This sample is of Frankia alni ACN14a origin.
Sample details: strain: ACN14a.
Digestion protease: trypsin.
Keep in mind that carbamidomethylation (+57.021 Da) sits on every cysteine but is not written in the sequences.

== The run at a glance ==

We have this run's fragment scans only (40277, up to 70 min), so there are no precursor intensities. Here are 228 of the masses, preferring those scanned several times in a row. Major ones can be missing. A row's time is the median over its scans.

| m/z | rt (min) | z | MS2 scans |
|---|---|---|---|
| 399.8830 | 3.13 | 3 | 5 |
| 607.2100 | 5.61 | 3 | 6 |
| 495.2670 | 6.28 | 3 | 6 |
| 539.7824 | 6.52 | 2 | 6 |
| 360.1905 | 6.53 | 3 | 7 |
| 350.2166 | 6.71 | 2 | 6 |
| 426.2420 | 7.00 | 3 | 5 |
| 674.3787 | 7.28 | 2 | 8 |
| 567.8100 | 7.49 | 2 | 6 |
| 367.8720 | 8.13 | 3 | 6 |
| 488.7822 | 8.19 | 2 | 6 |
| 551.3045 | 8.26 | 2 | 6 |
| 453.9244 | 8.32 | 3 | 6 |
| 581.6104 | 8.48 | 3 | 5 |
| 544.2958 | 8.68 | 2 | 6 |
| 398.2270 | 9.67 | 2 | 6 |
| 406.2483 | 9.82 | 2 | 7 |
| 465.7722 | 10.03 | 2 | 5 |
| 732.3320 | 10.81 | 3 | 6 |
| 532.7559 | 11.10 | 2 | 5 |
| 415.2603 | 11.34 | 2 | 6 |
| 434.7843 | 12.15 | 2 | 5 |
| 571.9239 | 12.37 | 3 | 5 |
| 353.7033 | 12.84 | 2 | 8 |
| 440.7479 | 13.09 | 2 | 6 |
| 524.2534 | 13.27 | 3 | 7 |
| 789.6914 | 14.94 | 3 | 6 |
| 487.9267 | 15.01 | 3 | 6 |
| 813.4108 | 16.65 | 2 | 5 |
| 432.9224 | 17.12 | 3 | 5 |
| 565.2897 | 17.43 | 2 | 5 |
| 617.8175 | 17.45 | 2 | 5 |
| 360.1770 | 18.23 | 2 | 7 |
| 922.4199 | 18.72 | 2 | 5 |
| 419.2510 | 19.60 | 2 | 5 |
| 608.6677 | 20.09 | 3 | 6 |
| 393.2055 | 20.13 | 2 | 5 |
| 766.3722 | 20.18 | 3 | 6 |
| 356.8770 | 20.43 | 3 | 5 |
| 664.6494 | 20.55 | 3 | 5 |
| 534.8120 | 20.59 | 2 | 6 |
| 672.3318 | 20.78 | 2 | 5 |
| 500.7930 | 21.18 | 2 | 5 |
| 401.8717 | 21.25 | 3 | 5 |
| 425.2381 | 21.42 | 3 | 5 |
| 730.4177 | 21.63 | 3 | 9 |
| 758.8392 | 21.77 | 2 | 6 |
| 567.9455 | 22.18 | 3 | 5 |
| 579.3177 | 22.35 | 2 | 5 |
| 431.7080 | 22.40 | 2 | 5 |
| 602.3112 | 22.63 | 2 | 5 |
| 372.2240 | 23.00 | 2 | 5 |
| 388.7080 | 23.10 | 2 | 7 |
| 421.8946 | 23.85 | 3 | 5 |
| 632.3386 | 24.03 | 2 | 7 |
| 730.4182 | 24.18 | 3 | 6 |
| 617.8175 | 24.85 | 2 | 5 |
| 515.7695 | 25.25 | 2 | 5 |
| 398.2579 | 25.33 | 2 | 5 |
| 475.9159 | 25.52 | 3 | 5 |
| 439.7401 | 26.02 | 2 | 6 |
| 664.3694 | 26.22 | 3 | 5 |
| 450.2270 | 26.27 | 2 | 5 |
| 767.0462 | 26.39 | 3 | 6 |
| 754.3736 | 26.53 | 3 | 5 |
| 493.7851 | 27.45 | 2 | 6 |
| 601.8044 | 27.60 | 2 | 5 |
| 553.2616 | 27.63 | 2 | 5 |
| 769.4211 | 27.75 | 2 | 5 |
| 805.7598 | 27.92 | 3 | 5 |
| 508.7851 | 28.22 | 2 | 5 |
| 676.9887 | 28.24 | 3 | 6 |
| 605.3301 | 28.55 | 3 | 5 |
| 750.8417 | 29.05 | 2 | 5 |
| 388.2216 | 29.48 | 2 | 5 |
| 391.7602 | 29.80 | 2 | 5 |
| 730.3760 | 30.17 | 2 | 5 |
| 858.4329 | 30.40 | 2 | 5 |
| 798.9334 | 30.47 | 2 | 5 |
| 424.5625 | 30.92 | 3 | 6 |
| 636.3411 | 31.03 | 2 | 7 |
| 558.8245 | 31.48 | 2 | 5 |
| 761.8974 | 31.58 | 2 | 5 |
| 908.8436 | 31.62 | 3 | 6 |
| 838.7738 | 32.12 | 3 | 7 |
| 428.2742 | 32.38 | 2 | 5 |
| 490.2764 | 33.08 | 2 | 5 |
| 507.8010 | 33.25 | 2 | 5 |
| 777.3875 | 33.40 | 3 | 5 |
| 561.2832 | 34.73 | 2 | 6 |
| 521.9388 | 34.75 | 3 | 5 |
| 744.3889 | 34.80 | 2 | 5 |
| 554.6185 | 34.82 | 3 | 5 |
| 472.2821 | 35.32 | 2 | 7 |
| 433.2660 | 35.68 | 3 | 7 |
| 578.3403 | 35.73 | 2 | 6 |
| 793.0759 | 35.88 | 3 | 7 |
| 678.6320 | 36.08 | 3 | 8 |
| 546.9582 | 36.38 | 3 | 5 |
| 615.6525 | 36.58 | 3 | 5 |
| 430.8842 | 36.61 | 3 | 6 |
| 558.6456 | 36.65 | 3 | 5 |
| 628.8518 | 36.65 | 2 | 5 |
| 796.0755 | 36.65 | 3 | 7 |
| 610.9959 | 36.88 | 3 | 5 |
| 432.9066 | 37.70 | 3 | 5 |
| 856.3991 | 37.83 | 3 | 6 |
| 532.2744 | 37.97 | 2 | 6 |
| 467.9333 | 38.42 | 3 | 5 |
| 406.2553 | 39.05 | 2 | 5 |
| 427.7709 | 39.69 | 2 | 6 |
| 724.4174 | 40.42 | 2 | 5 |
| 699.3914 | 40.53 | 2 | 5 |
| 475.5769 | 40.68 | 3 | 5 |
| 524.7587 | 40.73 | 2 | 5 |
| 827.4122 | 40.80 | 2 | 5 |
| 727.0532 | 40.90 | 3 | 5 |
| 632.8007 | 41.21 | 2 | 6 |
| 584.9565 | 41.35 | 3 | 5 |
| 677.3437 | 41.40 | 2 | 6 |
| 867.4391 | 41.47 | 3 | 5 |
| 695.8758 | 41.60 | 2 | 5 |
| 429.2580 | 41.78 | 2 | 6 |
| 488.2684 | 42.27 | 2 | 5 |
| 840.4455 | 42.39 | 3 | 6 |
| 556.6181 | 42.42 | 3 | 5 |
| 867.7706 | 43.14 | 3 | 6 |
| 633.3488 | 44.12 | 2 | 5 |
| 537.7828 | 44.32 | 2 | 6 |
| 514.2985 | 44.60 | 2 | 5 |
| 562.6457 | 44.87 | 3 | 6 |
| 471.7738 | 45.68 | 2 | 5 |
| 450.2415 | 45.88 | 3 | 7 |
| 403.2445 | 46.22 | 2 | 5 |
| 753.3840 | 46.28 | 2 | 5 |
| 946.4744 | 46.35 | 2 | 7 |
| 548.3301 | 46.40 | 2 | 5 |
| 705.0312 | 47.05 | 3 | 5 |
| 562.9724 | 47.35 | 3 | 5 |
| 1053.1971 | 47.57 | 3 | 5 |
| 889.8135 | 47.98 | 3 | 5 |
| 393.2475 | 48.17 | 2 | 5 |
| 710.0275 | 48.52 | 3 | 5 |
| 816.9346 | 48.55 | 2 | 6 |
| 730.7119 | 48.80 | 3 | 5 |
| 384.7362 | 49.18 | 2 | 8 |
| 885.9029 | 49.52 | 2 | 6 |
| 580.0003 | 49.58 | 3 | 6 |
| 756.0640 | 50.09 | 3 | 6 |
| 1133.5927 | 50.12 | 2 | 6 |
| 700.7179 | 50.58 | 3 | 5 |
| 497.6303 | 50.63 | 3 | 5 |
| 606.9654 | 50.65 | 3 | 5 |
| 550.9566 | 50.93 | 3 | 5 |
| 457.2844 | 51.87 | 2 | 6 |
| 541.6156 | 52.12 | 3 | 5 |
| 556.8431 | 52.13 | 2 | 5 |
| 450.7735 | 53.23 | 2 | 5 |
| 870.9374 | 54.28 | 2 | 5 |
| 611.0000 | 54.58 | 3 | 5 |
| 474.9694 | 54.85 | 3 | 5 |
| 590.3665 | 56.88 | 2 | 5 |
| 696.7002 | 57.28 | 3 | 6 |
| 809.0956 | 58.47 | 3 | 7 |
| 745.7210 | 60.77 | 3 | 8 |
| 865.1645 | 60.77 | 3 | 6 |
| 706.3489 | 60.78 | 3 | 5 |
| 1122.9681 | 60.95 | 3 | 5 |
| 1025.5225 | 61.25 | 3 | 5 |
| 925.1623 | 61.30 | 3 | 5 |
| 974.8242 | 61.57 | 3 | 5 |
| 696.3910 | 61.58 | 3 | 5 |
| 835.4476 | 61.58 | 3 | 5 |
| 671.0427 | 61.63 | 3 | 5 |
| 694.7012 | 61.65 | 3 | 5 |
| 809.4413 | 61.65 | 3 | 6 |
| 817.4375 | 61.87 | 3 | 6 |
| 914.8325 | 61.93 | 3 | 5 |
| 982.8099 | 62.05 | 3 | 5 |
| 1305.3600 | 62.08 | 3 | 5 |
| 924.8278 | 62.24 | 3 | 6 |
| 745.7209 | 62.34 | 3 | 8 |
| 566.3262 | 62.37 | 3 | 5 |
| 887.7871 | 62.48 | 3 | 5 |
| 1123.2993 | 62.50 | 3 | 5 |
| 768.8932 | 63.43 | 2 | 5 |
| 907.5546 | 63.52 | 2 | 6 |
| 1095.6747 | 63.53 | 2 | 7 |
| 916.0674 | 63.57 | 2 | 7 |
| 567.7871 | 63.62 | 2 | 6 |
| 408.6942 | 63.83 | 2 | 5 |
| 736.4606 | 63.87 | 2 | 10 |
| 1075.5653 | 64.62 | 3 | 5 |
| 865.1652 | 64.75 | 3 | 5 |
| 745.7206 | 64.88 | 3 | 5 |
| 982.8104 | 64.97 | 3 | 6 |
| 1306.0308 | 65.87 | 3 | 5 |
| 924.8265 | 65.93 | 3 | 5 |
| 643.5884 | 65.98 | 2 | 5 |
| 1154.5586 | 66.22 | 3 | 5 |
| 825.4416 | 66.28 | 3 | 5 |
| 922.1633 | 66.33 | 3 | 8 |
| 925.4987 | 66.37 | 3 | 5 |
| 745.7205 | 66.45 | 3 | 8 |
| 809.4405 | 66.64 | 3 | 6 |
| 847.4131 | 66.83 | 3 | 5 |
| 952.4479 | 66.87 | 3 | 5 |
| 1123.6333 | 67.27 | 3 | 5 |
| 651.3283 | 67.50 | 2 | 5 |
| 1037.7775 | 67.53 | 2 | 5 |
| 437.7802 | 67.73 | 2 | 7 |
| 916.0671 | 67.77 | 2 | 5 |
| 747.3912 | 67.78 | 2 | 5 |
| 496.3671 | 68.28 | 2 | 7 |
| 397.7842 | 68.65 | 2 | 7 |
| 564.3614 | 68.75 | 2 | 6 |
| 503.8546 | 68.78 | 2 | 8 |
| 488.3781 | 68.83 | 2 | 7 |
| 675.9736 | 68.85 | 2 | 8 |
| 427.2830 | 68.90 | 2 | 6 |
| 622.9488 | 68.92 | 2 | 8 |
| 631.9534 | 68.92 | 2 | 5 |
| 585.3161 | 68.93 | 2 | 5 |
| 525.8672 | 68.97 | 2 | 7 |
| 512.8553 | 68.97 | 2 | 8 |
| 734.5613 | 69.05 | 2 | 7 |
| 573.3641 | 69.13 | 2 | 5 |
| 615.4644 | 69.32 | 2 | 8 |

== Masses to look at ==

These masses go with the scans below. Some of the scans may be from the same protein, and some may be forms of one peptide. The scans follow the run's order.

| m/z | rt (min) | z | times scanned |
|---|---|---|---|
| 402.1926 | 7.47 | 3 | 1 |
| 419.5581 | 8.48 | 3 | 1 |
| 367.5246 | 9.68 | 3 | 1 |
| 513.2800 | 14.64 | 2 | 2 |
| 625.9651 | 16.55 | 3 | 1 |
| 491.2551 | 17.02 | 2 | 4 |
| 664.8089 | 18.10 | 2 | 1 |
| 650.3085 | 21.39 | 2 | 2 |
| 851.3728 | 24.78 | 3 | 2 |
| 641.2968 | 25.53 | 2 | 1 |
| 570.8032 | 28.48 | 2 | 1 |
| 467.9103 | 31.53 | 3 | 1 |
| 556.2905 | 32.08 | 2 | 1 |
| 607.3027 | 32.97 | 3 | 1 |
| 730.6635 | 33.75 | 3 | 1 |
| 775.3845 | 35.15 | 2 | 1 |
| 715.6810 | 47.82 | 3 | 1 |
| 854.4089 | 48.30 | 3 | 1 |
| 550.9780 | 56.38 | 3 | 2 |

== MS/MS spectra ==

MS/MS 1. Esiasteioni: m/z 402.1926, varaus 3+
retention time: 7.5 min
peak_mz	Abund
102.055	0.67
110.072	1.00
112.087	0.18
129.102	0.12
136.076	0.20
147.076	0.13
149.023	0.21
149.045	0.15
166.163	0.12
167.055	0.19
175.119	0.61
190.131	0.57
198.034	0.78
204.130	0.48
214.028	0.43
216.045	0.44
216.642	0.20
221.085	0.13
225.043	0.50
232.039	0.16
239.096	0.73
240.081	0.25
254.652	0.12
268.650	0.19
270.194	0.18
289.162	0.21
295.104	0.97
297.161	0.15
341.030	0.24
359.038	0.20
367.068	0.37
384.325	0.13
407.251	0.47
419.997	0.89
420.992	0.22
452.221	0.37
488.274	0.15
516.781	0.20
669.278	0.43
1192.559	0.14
Annotation: {"175.119": "y(1)", "289.162": "y(2)", "452.221": "y(3)", "669.278": "y(5)", "270.194": "b(2)", "407.251": "b(3)", "204.130": "b(3)^2", "268.650": "b(4)^2", "297.161": "b(5)^2", "102.055": "imm E", "110.072": "imm H", "112.087": "imm R-NH3", "136.076": "imm Y"}
Leading candidate: RIHEGCYNR, 99%

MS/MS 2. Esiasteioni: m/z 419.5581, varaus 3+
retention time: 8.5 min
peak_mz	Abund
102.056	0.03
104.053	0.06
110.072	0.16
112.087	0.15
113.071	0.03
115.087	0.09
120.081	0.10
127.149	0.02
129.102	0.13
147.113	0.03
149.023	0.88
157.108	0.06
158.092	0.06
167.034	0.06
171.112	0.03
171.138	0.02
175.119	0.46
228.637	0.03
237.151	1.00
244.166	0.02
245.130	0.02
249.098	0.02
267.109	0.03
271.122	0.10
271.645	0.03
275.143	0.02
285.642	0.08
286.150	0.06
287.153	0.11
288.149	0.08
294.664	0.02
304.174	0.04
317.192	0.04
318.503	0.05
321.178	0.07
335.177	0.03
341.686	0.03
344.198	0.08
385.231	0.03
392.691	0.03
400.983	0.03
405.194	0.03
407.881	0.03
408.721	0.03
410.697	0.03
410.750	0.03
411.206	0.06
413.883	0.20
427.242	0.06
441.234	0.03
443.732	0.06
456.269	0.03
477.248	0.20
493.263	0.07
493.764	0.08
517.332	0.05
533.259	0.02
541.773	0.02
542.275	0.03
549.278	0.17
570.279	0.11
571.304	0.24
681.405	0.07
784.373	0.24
Annotation: {"175.119": "y(1)", "237.151": "y(4)^2", "294.664": "y(5)^2", "344.198": "y(6)^2", "408.721": "y(7)^2", "477.248": "y(8)^2", "318.503": "y(8)^3", "304.174": "b(2)", "441.234": "b(3)", "570.279": "b(4)", "285.642": "b(4)^2", "335.177": "b(5)^2", "784.373": "b(6)", "392.691": "b(6)^2", "541.773": "b(9)^2", "157.108": "y(1)-H2O", "158.092": "y(1)-NH3", "385.231": "y(3)-NH3", "456.269": "y(4)-NH3", "228.637": "y(4)-NH3^2", "286.150": "y(5)-NH3^2", "287.153": "b(2)-NH3", "413.883": "p-NH3^3", "249.098": "internal-HE-H2O", "267.109": "internal-HE", "102.056": "imm E", "110.072": "imm H", "112.087": "imm R-NH3", "120.081": "imm F", "542.275": "b(9)^2 isotope"}
Leading candidate: FRHEVDAARR, 99%

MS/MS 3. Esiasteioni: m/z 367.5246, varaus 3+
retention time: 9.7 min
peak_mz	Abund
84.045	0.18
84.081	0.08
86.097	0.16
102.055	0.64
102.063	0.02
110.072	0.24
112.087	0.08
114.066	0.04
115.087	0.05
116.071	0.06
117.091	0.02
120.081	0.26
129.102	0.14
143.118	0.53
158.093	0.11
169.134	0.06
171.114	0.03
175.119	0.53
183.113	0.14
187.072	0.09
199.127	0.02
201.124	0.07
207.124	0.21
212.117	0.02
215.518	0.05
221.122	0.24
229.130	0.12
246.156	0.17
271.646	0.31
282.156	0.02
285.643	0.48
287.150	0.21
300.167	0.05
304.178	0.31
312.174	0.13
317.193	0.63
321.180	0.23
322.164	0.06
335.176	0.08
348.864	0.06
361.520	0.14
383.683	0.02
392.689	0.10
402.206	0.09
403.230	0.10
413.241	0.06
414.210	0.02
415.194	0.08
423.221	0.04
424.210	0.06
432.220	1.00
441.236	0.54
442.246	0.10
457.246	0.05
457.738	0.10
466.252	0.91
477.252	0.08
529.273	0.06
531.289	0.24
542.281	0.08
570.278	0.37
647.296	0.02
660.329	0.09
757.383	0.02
Relative to scan 2, this peptide measures about 156.10 Da lighter. The peaks in common include scan 2's b(2), b(3), b(4), b(4)^2, b(5)^2, b(6)^2 and y(1).
Annotation: {"175.119": "y(1)", "246.156": "y(2)", "317.193": "y(3)", "432.220": "y(4)", "531.289": "y(5)", "660.329": "y(6)", "477.252": "y(8)^2", "304.178": "b(2)", "441.236": "b(3)", "221.122": "b(3)^2", "570.278": "b(4)", "285.643": "b(4)^2", "335.176": "b(5)^2", "392.689": "b(6)^2", "158.093": "y(1)-NH3", "229.130": "y(2)-NH3", "300.167": "y(3)-NH3", "414.210": "y(4)-H2O", "415.194": "y(4)-NH3", "287.150": "b(2)-NH3", "423.221": "b(3)-H2O", "424.210": "b(3)-NH3", "212.117": "b(3)-H2O^2", "383.683": "b(6)-H2O^2", "413.241": "a(3)", "542.281": "a(4)", "361.520": "p-H2O^3", "187.072": "internal-DA", "84.045": "imm E-H2O", "102.055": "imm E", "110.072": "imm H", "112.087": "imm R-NH3", "120.081": "imm F"}
Leading candidate: FRHEVDAAR, 99%

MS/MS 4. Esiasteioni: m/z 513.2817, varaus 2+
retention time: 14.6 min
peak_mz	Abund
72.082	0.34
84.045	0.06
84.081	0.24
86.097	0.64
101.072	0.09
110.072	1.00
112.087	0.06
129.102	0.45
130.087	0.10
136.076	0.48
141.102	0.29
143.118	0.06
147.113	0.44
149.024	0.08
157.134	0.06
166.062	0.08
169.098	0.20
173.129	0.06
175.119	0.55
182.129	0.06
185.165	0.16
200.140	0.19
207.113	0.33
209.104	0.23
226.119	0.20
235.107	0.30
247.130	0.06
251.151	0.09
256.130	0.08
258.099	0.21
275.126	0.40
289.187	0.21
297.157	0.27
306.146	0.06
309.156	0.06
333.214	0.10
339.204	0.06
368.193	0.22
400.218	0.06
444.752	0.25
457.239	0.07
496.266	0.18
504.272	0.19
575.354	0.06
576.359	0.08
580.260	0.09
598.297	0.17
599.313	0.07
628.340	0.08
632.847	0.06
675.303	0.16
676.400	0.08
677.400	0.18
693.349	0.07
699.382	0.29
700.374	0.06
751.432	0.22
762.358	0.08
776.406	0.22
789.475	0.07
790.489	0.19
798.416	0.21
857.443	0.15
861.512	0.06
Annotation: {"147.113": "y(1)", "333.214": "y(3)", "751.432": "y(7)", "444.752": "y(8)^2", "275.126": "b(2)", "580.260": "b(5)", "693.349": "b(6)", "129.102": "y(1)-H2O", "130.087": "y(1)-NH3", "247.130": "a(2)", "504.272": "p-H2O^2", "306.146": "internal-AYA", "72.082": "imm V", "84.081": "imm K-NH3", "86.097": "imm L/I", "110.072": "imm H", "136.076": "imm Y"}
Leading candidate: HHAYAISVK, 99%

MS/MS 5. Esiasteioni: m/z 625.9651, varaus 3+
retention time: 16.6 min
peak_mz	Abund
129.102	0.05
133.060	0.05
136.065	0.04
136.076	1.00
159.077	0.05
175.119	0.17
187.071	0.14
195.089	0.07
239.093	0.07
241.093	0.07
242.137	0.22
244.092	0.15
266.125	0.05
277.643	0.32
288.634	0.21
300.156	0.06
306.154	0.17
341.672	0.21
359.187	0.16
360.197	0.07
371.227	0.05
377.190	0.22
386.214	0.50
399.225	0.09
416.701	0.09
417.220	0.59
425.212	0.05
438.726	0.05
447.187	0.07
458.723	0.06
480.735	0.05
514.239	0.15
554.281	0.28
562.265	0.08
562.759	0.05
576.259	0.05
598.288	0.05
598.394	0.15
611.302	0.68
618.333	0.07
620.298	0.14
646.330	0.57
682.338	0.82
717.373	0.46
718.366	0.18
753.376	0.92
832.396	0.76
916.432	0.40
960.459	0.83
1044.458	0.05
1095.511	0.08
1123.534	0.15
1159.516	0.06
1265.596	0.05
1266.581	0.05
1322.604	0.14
Annotation: {"175.119": "y(1)", "360.197": "y(4)", "417.220": "y(5)", "554.281": "y(6)", "277.643": "y(6)^2", "611.302": "y(7)", "306.154": "y(7)^2", "682.338": "y(8)", "341.672": "y(8)^2", "753.376": "y(9)", "377.190": "y(9)^2", "916.432": "y(10)", "458.723": "y(10)^2", "1159.516": "y(12)", "386.214": "b(4)", "242.137": "b(5)^2", "646.330": "b(6)", "717.373": "b(7)", "359.187": "b(7)^2", "832.396": "b(8)", "416.701": "b(8)^2", "960.459": "b(9)", "480.735": "b(9)^2", "562.265": "b(10)^2", "1265.596": "b(12)", "1322.604": "b(13)", "514.239": "y(11)-NH3^2", "618.333": "a(6)", "620.298": "p-NH3^3", "159.077": "internal-GT", "187.071": "internal-AD", "195.089": "internal-GH", "244.092": "internal-DQ", "266.125": "internal-AGH", "447.187": "internal-PYAD", "136.076": "imm Y"}
Leading candidate: RGTAPYADQYAAGHGGAGR, 99%

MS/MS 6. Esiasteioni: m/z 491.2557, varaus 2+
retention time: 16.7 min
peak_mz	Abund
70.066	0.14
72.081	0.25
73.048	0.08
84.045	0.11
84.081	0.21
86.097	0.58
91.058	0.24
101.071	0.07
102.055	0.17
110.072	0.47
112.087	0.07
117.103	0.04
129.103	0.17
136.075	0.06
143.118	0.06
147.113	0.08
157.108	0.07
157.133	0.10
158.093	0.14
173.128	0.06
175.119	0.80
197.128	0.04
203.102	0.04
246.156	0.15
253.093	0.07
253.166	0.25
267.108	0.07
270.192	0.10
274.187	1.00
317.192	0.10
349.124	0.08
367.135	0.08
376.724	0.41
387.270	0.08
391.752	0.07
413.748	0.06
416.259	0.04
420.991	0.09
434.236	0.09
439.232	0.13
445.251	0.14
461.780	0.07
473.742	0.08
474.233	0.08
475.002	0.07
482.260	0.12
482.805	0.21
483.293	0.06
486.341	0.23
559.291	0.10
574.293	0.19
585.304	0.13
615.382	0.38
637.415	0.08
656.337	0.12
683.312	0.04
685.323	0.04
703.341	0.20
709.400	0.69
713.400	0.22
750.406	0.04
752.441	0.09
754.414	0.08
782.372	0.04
Annotation: {"175.119": "y(1)", "387.270": "y(3)", "486.341": "y(4)", "615.382": "y(5)", "752.441": "y(6)", "376.724": "y(6)^2", "434.236": "y(7)^2", "367.135": "b(3)", "157.108": "y(1)-H2O", "158.093": "y(1)-NH3", "270.192": "y(2)-H2O", "349.124": "b(3)-H2O", "72.081": "imm V", "84.045": "imm E-H2O", "86.097": "imm L/I", "102.055": "imm E", "110.072": "imm H", "112.087": "imm R-NH3"}
Leading candidate: NDHEVVLR, 90%

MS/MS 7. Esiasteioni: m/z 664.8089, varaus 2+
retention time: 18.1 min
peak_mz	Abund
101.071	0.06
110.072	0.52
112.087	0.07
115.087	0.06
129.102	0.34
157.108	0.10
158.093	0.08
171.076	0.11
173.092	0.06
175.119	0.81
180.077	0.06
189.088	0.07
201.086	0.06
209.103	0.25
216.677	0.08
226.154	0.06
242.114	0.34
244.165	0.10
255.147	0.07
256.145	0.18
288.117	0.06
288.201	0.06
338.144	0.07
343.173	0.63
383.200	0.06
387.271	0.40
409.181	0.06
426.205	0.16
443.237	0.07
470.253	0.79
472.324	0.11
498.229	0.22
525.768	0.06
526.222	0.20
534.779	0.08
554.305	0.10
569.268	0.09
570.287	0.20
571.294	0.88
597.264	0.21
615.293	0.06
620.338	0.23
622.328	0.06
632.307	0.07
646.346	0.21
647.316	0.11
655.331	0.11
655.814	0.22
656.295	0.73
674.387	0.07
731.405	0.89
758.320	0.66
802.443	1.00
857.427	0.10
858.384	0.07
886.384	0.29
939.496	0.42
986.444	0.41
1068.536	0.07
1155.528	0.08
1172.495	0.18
Annotation: {"175.119": "y(1)", "443.237": "y(5)", "571.294": "y(7)", "986.444": "y(11)", "343.173": "b(3)", "758.320": "b(7)", "886.384": "b(9)", "157.108": "y(1)-H2O", "158.093": "y(1)-NH3", "426.205": "y(5)-NH3", "858.384": "a(9)", "656.295": "p-NH3^2", "112.087": "imm R-NH3"}
Leading candidate: RADGGWDGAPGGGR, 90%
Probably mixed in: STAEHAGTADLVR (2+), giving b(2) 189.088, y(3) 387.271, b(5) 526.222, b(6) 597.264, y(6) 674.387, y(7) 731.405, y(8) 802.443, y(9) 939.496

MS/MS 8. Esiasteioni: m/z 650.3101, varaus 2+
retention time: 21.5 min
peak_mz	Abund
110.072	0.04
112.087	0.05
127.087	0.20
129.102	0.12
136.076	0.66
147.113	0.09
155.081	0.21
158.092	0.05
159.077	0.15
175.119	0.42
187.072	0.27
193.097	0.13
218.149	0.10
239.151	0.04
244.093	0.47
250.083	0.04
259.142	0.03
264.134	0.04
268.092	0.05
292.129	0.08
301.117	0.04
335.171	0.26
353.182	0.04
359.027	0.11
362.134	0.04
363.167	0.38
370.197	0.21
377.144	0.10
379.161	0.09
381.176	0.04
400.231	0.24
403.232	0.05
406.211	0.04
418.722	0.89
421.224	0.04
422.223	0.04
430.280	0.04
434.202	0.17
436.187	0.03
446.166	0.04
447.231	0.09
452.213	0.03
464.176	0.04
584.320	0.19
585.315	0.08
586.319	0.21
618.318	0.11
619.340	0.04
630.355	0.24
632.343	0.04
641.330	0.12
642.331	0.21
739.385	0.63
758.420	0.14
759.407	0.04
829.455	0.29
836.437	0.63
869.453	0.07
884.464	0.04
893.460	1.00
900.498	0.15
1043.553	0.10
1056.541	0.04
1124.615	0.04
Annotation: {"175.119": "y(1)", "400.231": "y(3)", "585.315": "y(5)", "642.331": "y(6)", "739.385": "y(7)", "370.197": "y(7)^2", "836.437": "y(8)", "418.722": "y(8)^2", "893.460": "y(9)", "447.231": "y(9)^2", "187.072": "b(2)", "244.093": "b(3)", "464.176": "b(5)", "158.092": "y(1)-NH3", "446.166": "b(5)-H2O", "159.077": "a(2)", "127.087": "internal-GP-CO", "155.081": "internal-GP", "292.129": "internal-AGY", "112.087": "imm R-NH3", "136.076": "imm Y"}
Leading candidate: DAGYGPPGGQPQR, 99%

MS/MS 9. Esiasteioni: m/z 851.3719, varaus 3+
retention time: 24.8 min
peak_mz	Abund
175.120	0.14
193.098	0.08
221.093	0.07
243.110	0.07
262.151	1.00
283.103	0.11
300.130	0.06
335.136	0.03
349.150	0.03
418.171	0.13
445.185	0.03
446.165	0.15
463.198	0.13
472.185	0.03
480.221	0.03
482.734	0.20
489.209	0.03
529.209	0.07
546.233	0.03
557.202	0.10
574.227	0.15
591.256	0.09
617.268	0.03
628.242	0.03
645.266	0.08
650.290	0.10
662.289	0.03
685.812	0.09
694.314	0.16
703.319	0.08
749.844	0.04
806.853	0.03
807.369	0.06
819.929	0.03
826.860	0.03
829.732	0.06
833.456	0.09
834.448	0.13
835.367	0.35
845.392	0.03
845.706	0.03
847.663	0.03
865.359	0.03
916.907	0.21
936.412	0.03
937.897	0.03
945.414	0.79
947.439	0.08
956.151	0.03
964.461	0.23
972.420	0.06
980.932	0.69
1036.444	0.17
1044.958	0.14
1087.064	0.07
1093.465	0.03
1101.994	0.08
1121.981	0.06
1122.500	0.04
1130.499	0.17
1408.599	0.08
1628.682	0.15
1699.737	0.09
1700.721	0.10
Annotation: {"175.120": "y(1)", "262.151": "y(2)", "694.314": "y(6)", "964.461": "y(8)", "482.734": "y(8)^2", "650.290": "y(11)^2", "685.812": "y(12)^2", "749.844": "y(13)^2", "806.853": "y(14)^2", "835.367": "y(15)^2", "916.907": "y(16)^2", "945.414": "y(17)^2", "980.932": "y(18)^2", "1044.958": "y(19)^2", "1101.994": "y(20)^2", "1130.499": "y(21)^2", "349.150": "b(4)", "463.198": "b(5)", "591.256": "b(6)", "662.289": "b(7)", "947.439": "y(8)-NH3", "826.860": "y(15)-NH3^2", "936.412": "y(17)-H2O^2", "972.420": "y(18)-NH3^2", "1036.444": "y(19)-NH3^2", "1093.465": "y(20)-NH3^2", "1121.981": "y(21)-NH3^2", "445.185": "b(5)-H2O", "446.165": "b(5)-NH3", "574.227": "b(6)-NH3", "645.266": "b(7)-NH3", "865.359": "b(9)-NH3", "193.098": "internal-GY-CO", "221.093": "internal-GY", "243.110": "internal-NQ", "300.130": "internal-GNQ", "335.136": "internal-YGN"}
Leading candidate: AGYGNQAGYGNQAGYDNRPGYDSR with an M+1 precursor, 99%

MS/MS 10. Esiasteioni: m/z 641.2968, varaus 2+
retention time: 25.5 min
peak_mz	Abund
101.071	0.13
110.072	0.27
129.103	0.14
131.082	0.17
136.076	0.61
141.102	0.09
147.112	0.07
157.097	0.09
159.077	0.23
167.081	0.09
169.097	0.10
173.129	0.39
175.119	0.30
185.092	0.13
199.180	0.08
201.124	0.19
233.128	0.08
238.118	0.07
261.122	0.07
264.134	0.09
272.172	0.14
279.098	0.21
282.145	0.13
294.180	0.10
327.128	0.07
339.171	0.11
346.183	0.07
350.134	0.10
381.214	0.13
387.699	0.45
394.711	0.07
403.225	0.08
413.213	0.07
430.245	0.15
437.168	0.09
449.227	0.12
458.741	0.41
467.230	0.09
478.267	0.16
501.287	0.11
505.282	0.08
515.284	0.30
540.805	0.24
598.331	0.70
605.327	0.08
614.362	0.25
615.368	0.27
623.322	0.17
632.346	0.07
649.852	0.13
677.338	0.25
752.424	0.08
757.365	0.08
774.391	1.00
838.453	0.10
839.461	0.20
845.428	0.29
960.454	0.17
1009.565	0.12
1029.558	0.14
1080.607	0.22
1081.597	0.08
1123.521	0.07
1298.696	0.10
Annotation: {"175.119": "y(1)", "346.183": "y(3)", "677.338": "y(6)", "339.171": "y(6)^2", "774.391": "y(7)", "387.699": "y(7)^2", "845.428": "y(8)", "960.454": "y(9)", "1123.521": "y(10)", "159.077": "b(2)", "437.168": "b(4)", "757.365": "y(7)-NH3", "131.082": "a(2)", "350.134": "internal-AYD", "136.076": "imm Y"}
Leading candidate: SAYDAPPAYGNR, 99%

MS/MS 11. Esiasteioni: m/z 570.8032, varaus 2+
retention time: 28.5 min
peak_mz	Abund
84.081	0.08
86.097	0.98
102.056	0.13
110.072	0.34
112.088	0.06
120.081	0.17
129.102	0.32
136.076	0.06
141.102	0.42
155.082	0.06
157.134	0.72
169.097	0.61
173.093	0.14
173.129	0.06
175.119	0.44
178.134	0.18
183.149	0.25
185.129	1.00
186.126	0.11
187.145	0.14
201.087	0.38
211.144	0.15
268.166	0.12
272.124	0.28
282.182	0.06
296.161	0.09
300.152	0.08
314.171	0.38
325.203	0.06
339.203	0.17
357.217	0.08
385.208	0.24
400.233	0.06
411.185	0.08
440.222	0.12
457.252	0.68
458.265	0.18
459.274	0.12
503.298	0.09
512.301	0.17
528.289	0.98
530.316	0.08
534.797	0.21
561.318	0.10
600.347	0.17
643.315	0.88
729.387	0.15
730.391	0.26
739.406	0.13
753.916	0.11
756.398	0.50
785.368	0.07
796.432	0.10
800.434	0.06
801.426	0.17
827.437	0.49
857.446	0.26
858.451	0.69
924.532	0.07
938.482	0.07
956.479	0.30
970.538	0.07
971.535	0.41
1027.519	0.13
Annotation: {"175.119": "y(1)", "457.252": "y(4)", "528.289": "y(5)", "643.315": "y(6)", "756.398": "y(7)", "827.437": "y(8)", "956.479": "y(9)", "1027.519": "y(10)", "185.129": "b(2)", "314.171": "b(3)", "385.208": "b(4)", "440.222": "y(4)-NH3", "296.161": "b(3)-H2O", "157.134": "a(2)", "155.082": "internal-PG", "173.093": "internal-AE-CO", "201.087": "internal-AE", "272.124": "internal-AEA", "86.097": "imm L/I", "102.056": "imm E", "112.088": "imm R-NH3"}
Leading candidate: LAEALDAPGQR, 99%
Probably mixed in: APLGAEAAPSVR (2+), giving b(2) 169.097, b(3) 282.182, b(4) 339.203, y(6) 600.347, y(7) 729.387, y(9) 857.446

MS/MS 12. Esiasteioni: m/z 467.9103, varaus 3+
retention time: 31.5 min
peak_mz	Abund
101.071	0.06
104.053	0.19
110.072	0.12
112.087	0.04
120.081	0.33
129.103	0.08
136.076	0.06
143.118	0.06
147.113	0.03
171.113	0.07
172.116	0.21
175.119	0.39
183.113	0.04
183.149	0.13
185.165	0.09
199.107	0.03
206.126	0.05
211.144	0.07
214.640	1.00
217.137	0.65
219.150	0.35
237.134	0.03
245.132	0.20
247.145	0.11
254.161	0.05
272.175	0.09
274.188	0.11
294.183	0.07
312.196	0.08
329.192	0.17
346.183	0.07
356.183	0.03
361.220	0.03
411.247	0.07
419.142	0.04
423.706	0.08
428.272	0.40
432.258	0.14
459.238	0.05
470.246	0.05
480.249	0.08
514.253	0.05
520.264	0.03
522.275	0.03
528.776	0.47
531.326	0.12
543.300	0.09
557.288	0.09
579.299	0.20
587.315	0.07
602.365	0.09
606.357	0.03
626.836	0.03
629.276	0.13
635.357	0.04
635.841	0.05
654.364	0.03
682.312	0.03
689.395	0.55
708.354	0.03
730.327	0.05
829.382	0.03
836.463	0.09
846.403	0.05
Annotation: {"175.119": "y(1)", "428.272": "y(3)", "214.640": "y(3)^2", "543.300": "y(4)", "846.403": "y(7)", "423.706": "y(7)^2", "480.249": "y(8)^2", "528.776": "y(9)^2", "579.299": "y(10)^2", "635.841": "y(11)^2", "245.132": "b(2)", "346.183": "b(3)", "411.247": "y(3)-NH3", "206.126": "y(3)-NH3^2", "829.382": "y(7)-NH3", "520.264": "y(9)-NH3^2", "626.836": "y(11)-H2O^2", "217.137": "a(2)", "171.113": "internal-TP-CO", "183.149": "internal-PL-CO", "199.107": "internal-TP", "211.144": "internal-PL", "254.161": "internal-PR", "419.142": "internal-TSDD", "514.253": "internal-PLTSD", "629.276": "internal-PLTSDD", "104.053": "imm M", "112.087": "imm R-NH3"}
Leading candidate: MLTPLTSDDPRR, 99%

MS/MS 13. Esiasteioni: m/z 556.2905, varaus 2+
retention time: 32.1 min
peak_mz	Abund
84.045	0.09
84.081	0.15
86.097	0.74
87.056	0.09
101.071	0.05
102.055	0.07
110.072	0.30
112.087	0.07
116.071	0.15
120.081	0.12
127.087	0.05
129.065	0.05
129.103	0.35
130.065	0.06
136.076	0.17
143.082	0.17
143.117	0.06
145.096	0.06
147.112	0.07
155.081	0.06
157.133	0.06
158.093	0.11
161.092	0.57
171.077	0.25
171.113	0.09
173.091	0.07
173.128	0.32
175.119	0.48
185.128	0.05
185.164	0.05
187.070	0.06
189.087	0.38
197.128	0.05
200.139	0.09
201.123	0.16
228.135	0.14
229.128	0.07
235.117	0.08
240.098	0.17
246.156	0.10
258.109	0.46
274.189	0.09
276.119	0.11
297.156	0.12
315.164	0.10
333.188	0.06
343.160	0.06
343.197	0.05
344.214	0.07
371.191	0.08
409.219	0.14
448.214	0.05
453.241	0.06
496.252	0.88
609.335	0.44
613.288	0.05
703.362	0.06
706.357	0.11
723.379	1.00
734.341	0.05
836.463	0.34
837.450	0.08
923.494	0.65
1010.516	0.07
Annotation: {"175.119": "y(1)", "246.156": "y(2)", "409.219": "y(3)", "496.252": "y(4)", "609.335": "y(5)", "723.379": "y(6)", "836.463": "y(7)", "923.494": "y(8)", "189.087": "b(2)", "276.119": "b(3)", "703.362": "b(7)", "158.093": "y(1)-NH3", "229.128": "y(2)-NH3", "706.357": "y(6)-NH3", "453.241": "y(8)-H2O^2", "171.077": "b(2)-H2O", "258.109": "b(3)-H2O", "371.191": "b(4)-H2O", "161.092": "a(2)", "173.128": "internal-SL-CO", "200.139": "internal-LN-CO", "201.123": "internal-SL", "228.135": "internal-LN", "297.156": "internal-SLN-H2O", "315.164": "internal-SLN", "86.097": "imm L/I", "87.056": "imm N", "112.087": "imm R-NH3", "136.076": "imm Y"}
Leading candidate: TSSLNISYAR, 99%

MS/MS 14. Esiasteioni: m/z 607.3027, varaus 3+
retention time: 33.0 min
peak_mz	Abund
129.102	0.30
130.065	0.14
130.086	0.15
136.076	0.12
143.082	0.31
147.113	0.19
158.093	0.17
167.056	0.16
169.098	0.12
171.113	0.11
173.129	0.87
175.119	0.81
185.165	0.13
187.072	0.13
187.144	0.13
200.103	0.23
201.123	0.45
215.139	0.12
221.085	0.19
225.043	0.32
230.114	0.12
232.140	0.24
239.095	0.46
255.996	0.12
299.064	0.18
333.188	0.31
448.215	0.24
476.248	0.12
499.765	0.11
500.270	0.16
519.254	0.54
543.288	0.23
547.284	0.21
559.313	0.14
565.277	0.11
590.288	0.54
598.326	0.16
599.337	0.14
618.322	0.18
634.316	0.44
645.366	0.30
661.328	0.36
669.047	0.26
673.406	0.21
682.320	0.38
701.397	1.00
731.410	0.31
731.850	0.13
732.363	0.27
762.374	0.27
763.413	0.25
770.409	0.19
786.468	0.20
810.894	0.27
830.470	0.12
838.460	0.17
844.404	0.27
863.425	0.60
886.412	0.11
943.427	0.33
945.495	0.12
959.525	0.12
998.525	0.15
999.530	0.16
Annotation: {"175.119": "y(1)", "476.248": "y(4)", "547.284": "y(5)", "634.316": "y(6)", "762.374": "y(7)", "863.425": "y(8)", "731.850": "y(13)^2", "143.082": "b(2)", "230.114": "b(3)", "844.404": "b(8)", "158.093": "y(1)-NH3"}
Leading candidate: AASKDWNAITQSASVDR, 99%

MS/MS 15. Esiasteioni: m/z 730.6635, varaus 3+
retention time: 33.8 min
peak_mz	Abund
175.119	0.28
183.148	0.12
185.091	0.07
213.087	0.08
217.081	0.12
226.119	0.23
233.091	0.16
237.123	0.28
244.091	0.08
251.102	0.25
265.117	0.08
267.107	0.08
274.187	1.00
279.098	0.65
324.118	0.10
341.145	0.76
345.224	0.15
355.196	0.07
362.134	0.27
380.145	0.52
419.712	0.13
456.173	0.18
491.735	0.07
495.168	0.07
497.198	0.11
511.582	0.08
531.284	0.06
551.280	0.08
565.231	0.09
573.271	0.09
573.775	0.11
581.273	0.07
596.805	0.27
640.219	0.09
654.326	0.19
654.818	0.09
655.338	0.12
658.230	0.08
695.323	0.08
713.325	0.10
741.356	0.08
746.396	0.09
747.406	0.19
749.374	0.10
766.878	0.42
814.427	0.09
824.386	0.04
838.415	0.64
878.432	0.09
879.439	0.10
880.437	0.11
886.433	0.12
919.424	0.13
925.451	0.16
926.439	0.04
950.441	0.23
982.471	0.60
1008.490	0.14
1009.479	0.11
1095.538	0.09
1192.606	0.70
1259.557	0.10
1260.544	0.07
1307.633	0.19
Annotation: {"175.119": "y(1)", "274.187": "y(2)", "654.326": "y(6)", "741.356": "y(7)", "838.415": "y(8)", "419.712": "y(8)^2", "925.451": "y(9)", "982.471": "y(10)", "491.735": "y(10)^2", "1095.538": "y(11)", "1192.606": "y(12)", "596.805": "y(12)^2", "1307.633": "y(13)", "766.878": "y(15)^2", "824.386": "y(16)^2", "279.098": "b(2)", "380.145": "b(3)", "658.230": "b(5)", "362.134": "b(3)-H2O", "640.219": "b(5)-H2O", "251.102": "a(2)", "185.091": "internal-SP", "213.087": "internal-DP", "217.081": "internal-DT", "226.119": "internal-PQ", "237.123": "internal-TY-CO", "244.091": "internal-QD", "265.117": "internal-TY", "341.145": "internal-DPQ", "355.196": "internal-PIGS", "456.173": "internal-DPQD", "495.168": "internal-DTYD", "551.280": "internal-PQDPI"}
Leading candidate: YDTYDPQDPIGSPSGHADVR, 99%

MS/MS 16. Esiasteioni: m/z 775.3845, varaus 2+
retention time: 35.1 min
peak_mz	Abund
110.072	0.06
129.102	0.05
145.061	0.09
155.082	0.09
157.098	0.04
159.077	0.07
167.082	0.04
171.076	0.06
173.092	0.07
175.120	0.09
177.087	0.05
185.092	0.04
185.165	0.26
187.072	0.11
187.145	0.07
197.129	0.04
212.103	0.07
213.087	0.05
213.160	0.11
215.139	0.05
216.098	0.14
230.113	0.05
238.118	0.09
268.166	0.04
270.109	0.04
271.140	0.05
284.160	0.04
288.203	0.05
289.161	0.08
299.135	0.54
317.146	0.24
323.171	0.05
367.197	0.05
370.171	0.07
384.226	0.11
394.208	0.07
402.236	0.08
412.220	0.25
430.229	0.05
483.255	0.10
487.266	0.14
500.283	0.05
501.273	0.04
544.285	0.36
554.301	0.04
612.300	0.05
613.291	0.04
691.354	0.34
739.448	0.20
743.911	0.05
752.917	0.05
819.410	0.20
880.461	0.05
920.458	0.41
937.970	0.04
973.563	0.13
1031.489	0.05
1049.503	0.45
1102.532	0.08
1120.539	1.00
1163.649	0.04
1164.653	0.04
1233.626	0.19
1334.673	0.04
Annotation: {"175.120": "y(1)", "289.161": "y(3)", "487.266": "y(5)", "544.285": "y(6)", "691.354": "y(7)", "819.410": "y(8)", "920.458": "y(9)", "1049.503": "y(10)", "1120.539": "y(11)", "1233.626": "y(12)", "1334.673": "y(13)", "145.061": "b(2)", "216.098": "b(3)", "317.146": "b(4)", "430.229": "b(5)", "501.273": "b(6)", "1031.489": "y(10)-H2O", "1102.532": "y(11)-H2O", "299.135": "b(4)-H2O", "412.220": "b(5)-H2O", "483.255": "b(6)-H2O", "612.300": "b(7)-H2O", "402.236": "a(5)", "155.082": "internal-GP", "159.077": "internal-TG", "173.092": "internal-AT", "187.145": "internal-TI-CO", "197.129": "internal-TI-H2O", "212.103": "internal-TQ-H2O", "215.139": "internal-TI", "230.113": "internal-TQ"}
Leading candidate: SGATIAETQFGPTGGR, 99%

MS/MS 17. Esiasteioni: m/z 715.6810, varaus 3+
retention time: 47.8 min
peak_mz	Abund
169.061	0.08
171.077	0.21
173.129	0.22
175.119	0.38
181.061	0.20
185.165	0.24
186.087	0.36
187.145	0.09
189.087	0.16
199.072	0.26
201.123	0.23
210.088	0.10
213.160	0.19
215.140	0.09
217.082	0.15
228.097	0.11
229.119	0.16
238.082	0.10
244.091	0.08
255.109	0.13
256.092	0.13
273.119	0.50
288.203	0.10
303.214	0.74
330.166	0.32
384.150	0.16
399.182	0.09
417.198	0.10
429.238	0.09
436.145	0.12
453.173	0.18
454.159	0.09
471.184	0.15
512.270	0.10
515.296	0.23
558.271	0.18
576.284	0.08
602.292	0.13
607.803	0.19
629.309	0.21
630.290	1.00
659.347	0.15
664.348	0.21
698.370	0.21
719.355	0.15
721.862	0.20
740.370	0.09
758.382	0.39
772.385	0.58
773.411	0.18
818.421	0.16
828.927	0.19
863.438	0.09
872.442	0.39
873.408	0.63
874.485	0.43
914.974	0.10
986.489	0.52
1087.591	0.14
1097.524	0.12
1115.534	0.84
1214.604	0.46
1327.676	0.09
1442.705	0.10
Annotation: {"175.119": "y(1)", "303.214": "y(2)", "515.296": "y(4)", "758.382": "y(6)", "873.408": "y(7)", "986.489": "y(8)", "1115.534": "y(9)", "558.271": "y(9)^2", "1214.604": "y(10)", "607.803": "y(10)^2", "1327.676": "y(11)", "664.348": "y(11)^2", "1442.705": "y(12)", "721.862": "y(12)^2", "772.385": "y(13)^2", "828.927": "y(14)^2", "872.442": "y(15)^2", "217.082": "b(2)", "740.370": "y(6)-H2O", "1097.524": "y(9)-H2O", "863.438": "y(15)-H2O^2", "199.072": "b(2)-H2O", "256.092": "b(3)-H2O", "384.150": "b(4)-H2O", "471.184": "b(5)-H2O", "189.087": "a(2)", "173.129": "internal-SL-CO", "185.165": "internal-LV-CO", "186.087": "internal-GQ", "187.145": "internal-LT-CO", "201.123": "internal-SL", "213.160": "internal-LV", "215.140": "internal-LT", "229.119": "internal-DL", "244.091": "internal-EN", "255.109": "internal-SGQ-H2O", "273.119": "internal-SGQ", "330.166": "internal-LTD", "417.198": "internal-SLTD", "429.238": "internal-TDLV"}
Leading candidate: ESGQSLTDLVELDENPDKR, 99%

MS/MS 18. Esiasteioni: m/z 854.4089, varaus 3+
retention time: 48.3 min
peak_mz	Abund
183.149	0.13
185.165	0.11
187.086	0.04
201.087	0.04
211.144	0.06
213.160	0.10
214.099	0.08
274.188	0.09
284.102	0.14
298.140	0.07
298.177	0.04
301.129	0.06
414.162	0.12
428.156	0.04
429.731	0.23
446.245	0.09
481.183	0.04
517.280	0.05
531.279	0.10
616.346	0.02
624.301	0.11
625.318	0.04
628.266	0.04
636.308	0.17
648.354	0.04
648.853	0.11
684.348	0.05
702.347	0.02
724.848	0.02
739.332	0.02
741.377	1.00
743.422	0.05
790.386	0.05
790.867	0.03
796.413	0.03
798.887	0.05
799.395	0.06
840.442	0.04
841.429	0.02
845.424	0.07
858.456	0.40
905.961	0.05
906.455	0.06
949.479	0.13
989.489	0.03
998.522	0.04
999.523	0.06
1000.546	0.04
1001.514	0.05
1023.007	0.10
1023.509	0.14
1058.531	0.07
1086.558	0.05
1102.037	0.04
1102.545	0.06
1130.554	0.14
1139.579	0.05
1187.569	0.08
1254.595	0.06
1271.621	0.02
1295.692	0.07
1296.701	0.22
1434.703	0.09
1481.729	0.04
Annotation: {"858.456": "y(8)", "429.731": "y(8)^2", "1271.621": "y(12)", "636.308": "y(12)^2", "1481.729": "y(14)", "741.377": "y(14)^2", "798.887": "y(15)^2", "905.961": "y(17)^2", "949.479": "y(18)^2", "1023.007": "y(19)^2", "1058.531": "y(20)^2", "1102.037": "y(21)^2", "1130.554": "y(22)^2", "1187.569": "y(23)^2", "301.129": "b(2)", "840.442": "y(8)-H2O", "841.429": "y(8)-NH3", "1254.595": "y(12)-NH3", "684.348": "y(13)-NH3^2", "790.386": "y(15)-NH3^2", "284.102": "b(2)-NH3", "428.156": "b(4)-NH3", "183.149": "internal-PI-CO", "211.144": "internal-PI", "298.177": "internal-IPS", "414.162": "internal-PSND", "624.301": "internal-PIPSND", "799.395": "y(15)^2 isotope", "906.455": "y(17)^2 isotope", "1023.509": "y(19)^2 isotope", "1102.545": "y(21)^2 isotope"}
Leading candidate: WNGSAFSTLDPIPSNDPNATGSRR with an M+1 precursor, 90%

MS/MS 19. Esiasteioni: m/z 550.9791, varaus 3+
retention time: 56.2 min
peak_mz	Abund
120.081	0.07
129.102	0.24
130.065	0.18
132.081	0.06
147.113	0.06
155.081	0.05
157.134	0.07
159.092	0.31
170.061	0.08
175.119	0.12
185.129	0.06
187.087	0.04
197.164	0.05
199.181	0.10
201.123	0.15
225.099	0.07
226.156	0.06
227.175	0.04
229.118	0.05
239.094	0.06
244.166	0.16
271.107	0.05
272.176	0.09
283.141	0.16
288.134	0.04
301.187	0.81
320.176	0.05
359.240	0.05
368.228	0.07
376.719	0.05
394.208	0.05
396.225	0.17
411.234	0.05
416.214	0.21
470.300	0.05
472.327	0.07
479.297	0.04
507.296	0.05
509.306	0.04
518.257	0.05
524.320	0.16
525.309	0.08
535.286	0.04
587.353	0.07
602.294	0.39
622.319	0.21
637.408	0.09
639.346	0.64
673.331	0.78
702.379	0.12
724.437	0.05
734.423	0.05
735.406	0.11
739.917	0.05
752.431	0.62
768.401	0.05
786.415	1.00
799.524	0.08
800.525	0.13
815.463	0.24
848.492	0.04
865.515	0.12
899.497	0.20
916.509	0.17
Annotation: {"147.113": "y(1)", "244.166": "y(2)", "301.187": "y(3)", "416.214": "y(4)", "602.294": "y(5)", "673.331": "y(6)", "786.415": "y(7)", "899.497": "y(8)", "229.118": "b(2)", "639.346": "b(6)", "320.176": "b(6)^2", "752.431": "b(7)", "376.719": "b(7)^2", "865.515": "b(8)", "129.102": "y(1)-H2O", "226.156": "y(2)-H2O", "768.401": "y(7)-H2O", "507.296": "b(5)-H2O", "622.319": "b(6)-NH3", "734.423": "b(7)-H2O", "735.406": "b(7)-NH3", "848.492": "b(8)-NH3", "201.123": "a(2)", "724.437": "a(7)", "155.081": "internal-GP", "157.134": "internal-LA-CO", "185.129": "internal-LA", "199.181": "internal-IL-CO", "227.175": "internal-IL", "283.141": "internal-PAN", "396.225": "internal-PANI", "411.234": "internal-KPAN", "509.306": "internal-PANIL", "159.092": "imm W"}
Leading candidate: DLKPANILLAWDGPK, 99%
Probably mixed in: WTLDDLALR (2+), giving y(1) 175.119, b(2) 288.134, y(3) 359.240, y(4) 472.327, y(5) 587.353, y(6) 702.379, y(7) 815.463, y(8) 916.509

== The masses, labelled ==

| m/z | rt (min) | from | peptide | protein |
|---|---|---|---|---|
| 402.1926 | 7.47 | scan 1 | RIHEGCYNR | Sporadically distributed protein, TIGR04141 family (Q0RC79) |
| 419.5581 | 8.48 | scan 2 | FRHEVDAARR | non-specific serine/threonine protein kinase (Q0RHH0) |
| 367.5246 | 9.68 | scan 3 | FRHEVDAAR | non-specific serine/threonine protein kinase (Q0RHH0) |
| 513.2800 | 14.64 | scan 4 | HHAYAISVK | Uncharacterized protein (Q0RSF7) |
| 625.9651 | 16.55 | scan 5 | RGTAPYADQYAAGHGGAGR | non-specific serine/threonine protein kinase (Q0RHH0) |
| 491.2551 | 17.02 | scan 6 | NDHEVVLR | non-specific serine/threonine protein kinase (Q0RHH0) |
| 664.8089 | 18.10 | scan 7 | RADGGWDGAPGGGR | non-specific serine/threonine protein kinase (Q0RHH0) |
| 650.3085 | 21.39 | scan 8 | DAGYGPPGGQPQR | non-specific serine/threonine protein kinase (Q0RHH0) |
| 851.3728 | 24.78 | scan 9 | AGYGNQAGYGNQAGYDNRPGYDSR with an M+1 precursor | non-specific serine/threonine protein kinase (Q0RHH0) |
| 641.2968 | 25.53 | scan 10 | SAYDAPPAYGNR | non-specific serine/threonine protein kinase (Q0RHH0) |
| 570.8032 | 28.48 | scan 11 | LAEALDAPGQR | Sporadically distributed protein, TIGR04141 family (Q0RC79) |
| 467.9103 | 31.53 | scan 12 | MLTPLTSDDPRR | non-specific serine/threonine protein kinase (Q0RHH0) |
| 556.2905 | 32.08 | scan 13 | TSSLNISYAR | Sporadically distributed protein, TIGR04141 family (Q0RC79) |
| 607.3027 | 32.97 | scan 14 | AASKDWNAITQSASVDR | Uncharacterized protein (Q0RSF7) |
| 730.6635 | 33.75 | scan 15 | YDTYDPQDPIGSPSGHADVR | non-specific serine/threonine protein kinase (Q0RHH0) |
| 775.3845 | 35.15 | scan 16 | SGATIAETQFGPTGGR | Uncharacterized protein (Q0RSF7) |
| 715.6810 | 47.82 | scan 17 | ESGQSLTDLVELDENPDKR | Sporadically distributed protein, TIGR04141 family (Q0RC79) |
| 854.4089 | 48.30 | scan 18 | WNGSAFSTLDPIPSNDPNATGSRR with an M+1 precursor | non-specific serine/threonine protein kinase (Q0RHH0) |
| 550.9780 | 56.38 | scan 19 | DLKPANILLAWDGPK | non-specific serine/threonine protein kinase (Q0RHH0) |

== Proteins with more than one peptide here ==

- Scans 1, 11, 13 and 17: 4 peptides of Sporadically distributed protein, TIGR04141 family (FRAAL6325, Q0RC79). These scans cover residues 19-37, 175-184, 251-261 and 405-413 of its 556 residues.
- Scans 2, 3, 5, 6, 7, 8, 9, 10, 12, 15, 18 and 19: 12 peptides of non-specific serine/threonine protein kinase (FRAAL4415, Q0RHH0). These scans cover residues 1-12, 60-69, 138-152, 305-317, 332-367, 403-435, 601-628 and 631-654 of its 654 residues.
- Scans 4, 14 and 16: 3 peptides of Uncharacterized protein (FRAAL0837, Q0RSF7). These scans cover residues 46-71 and 89-104 of its 348 residues.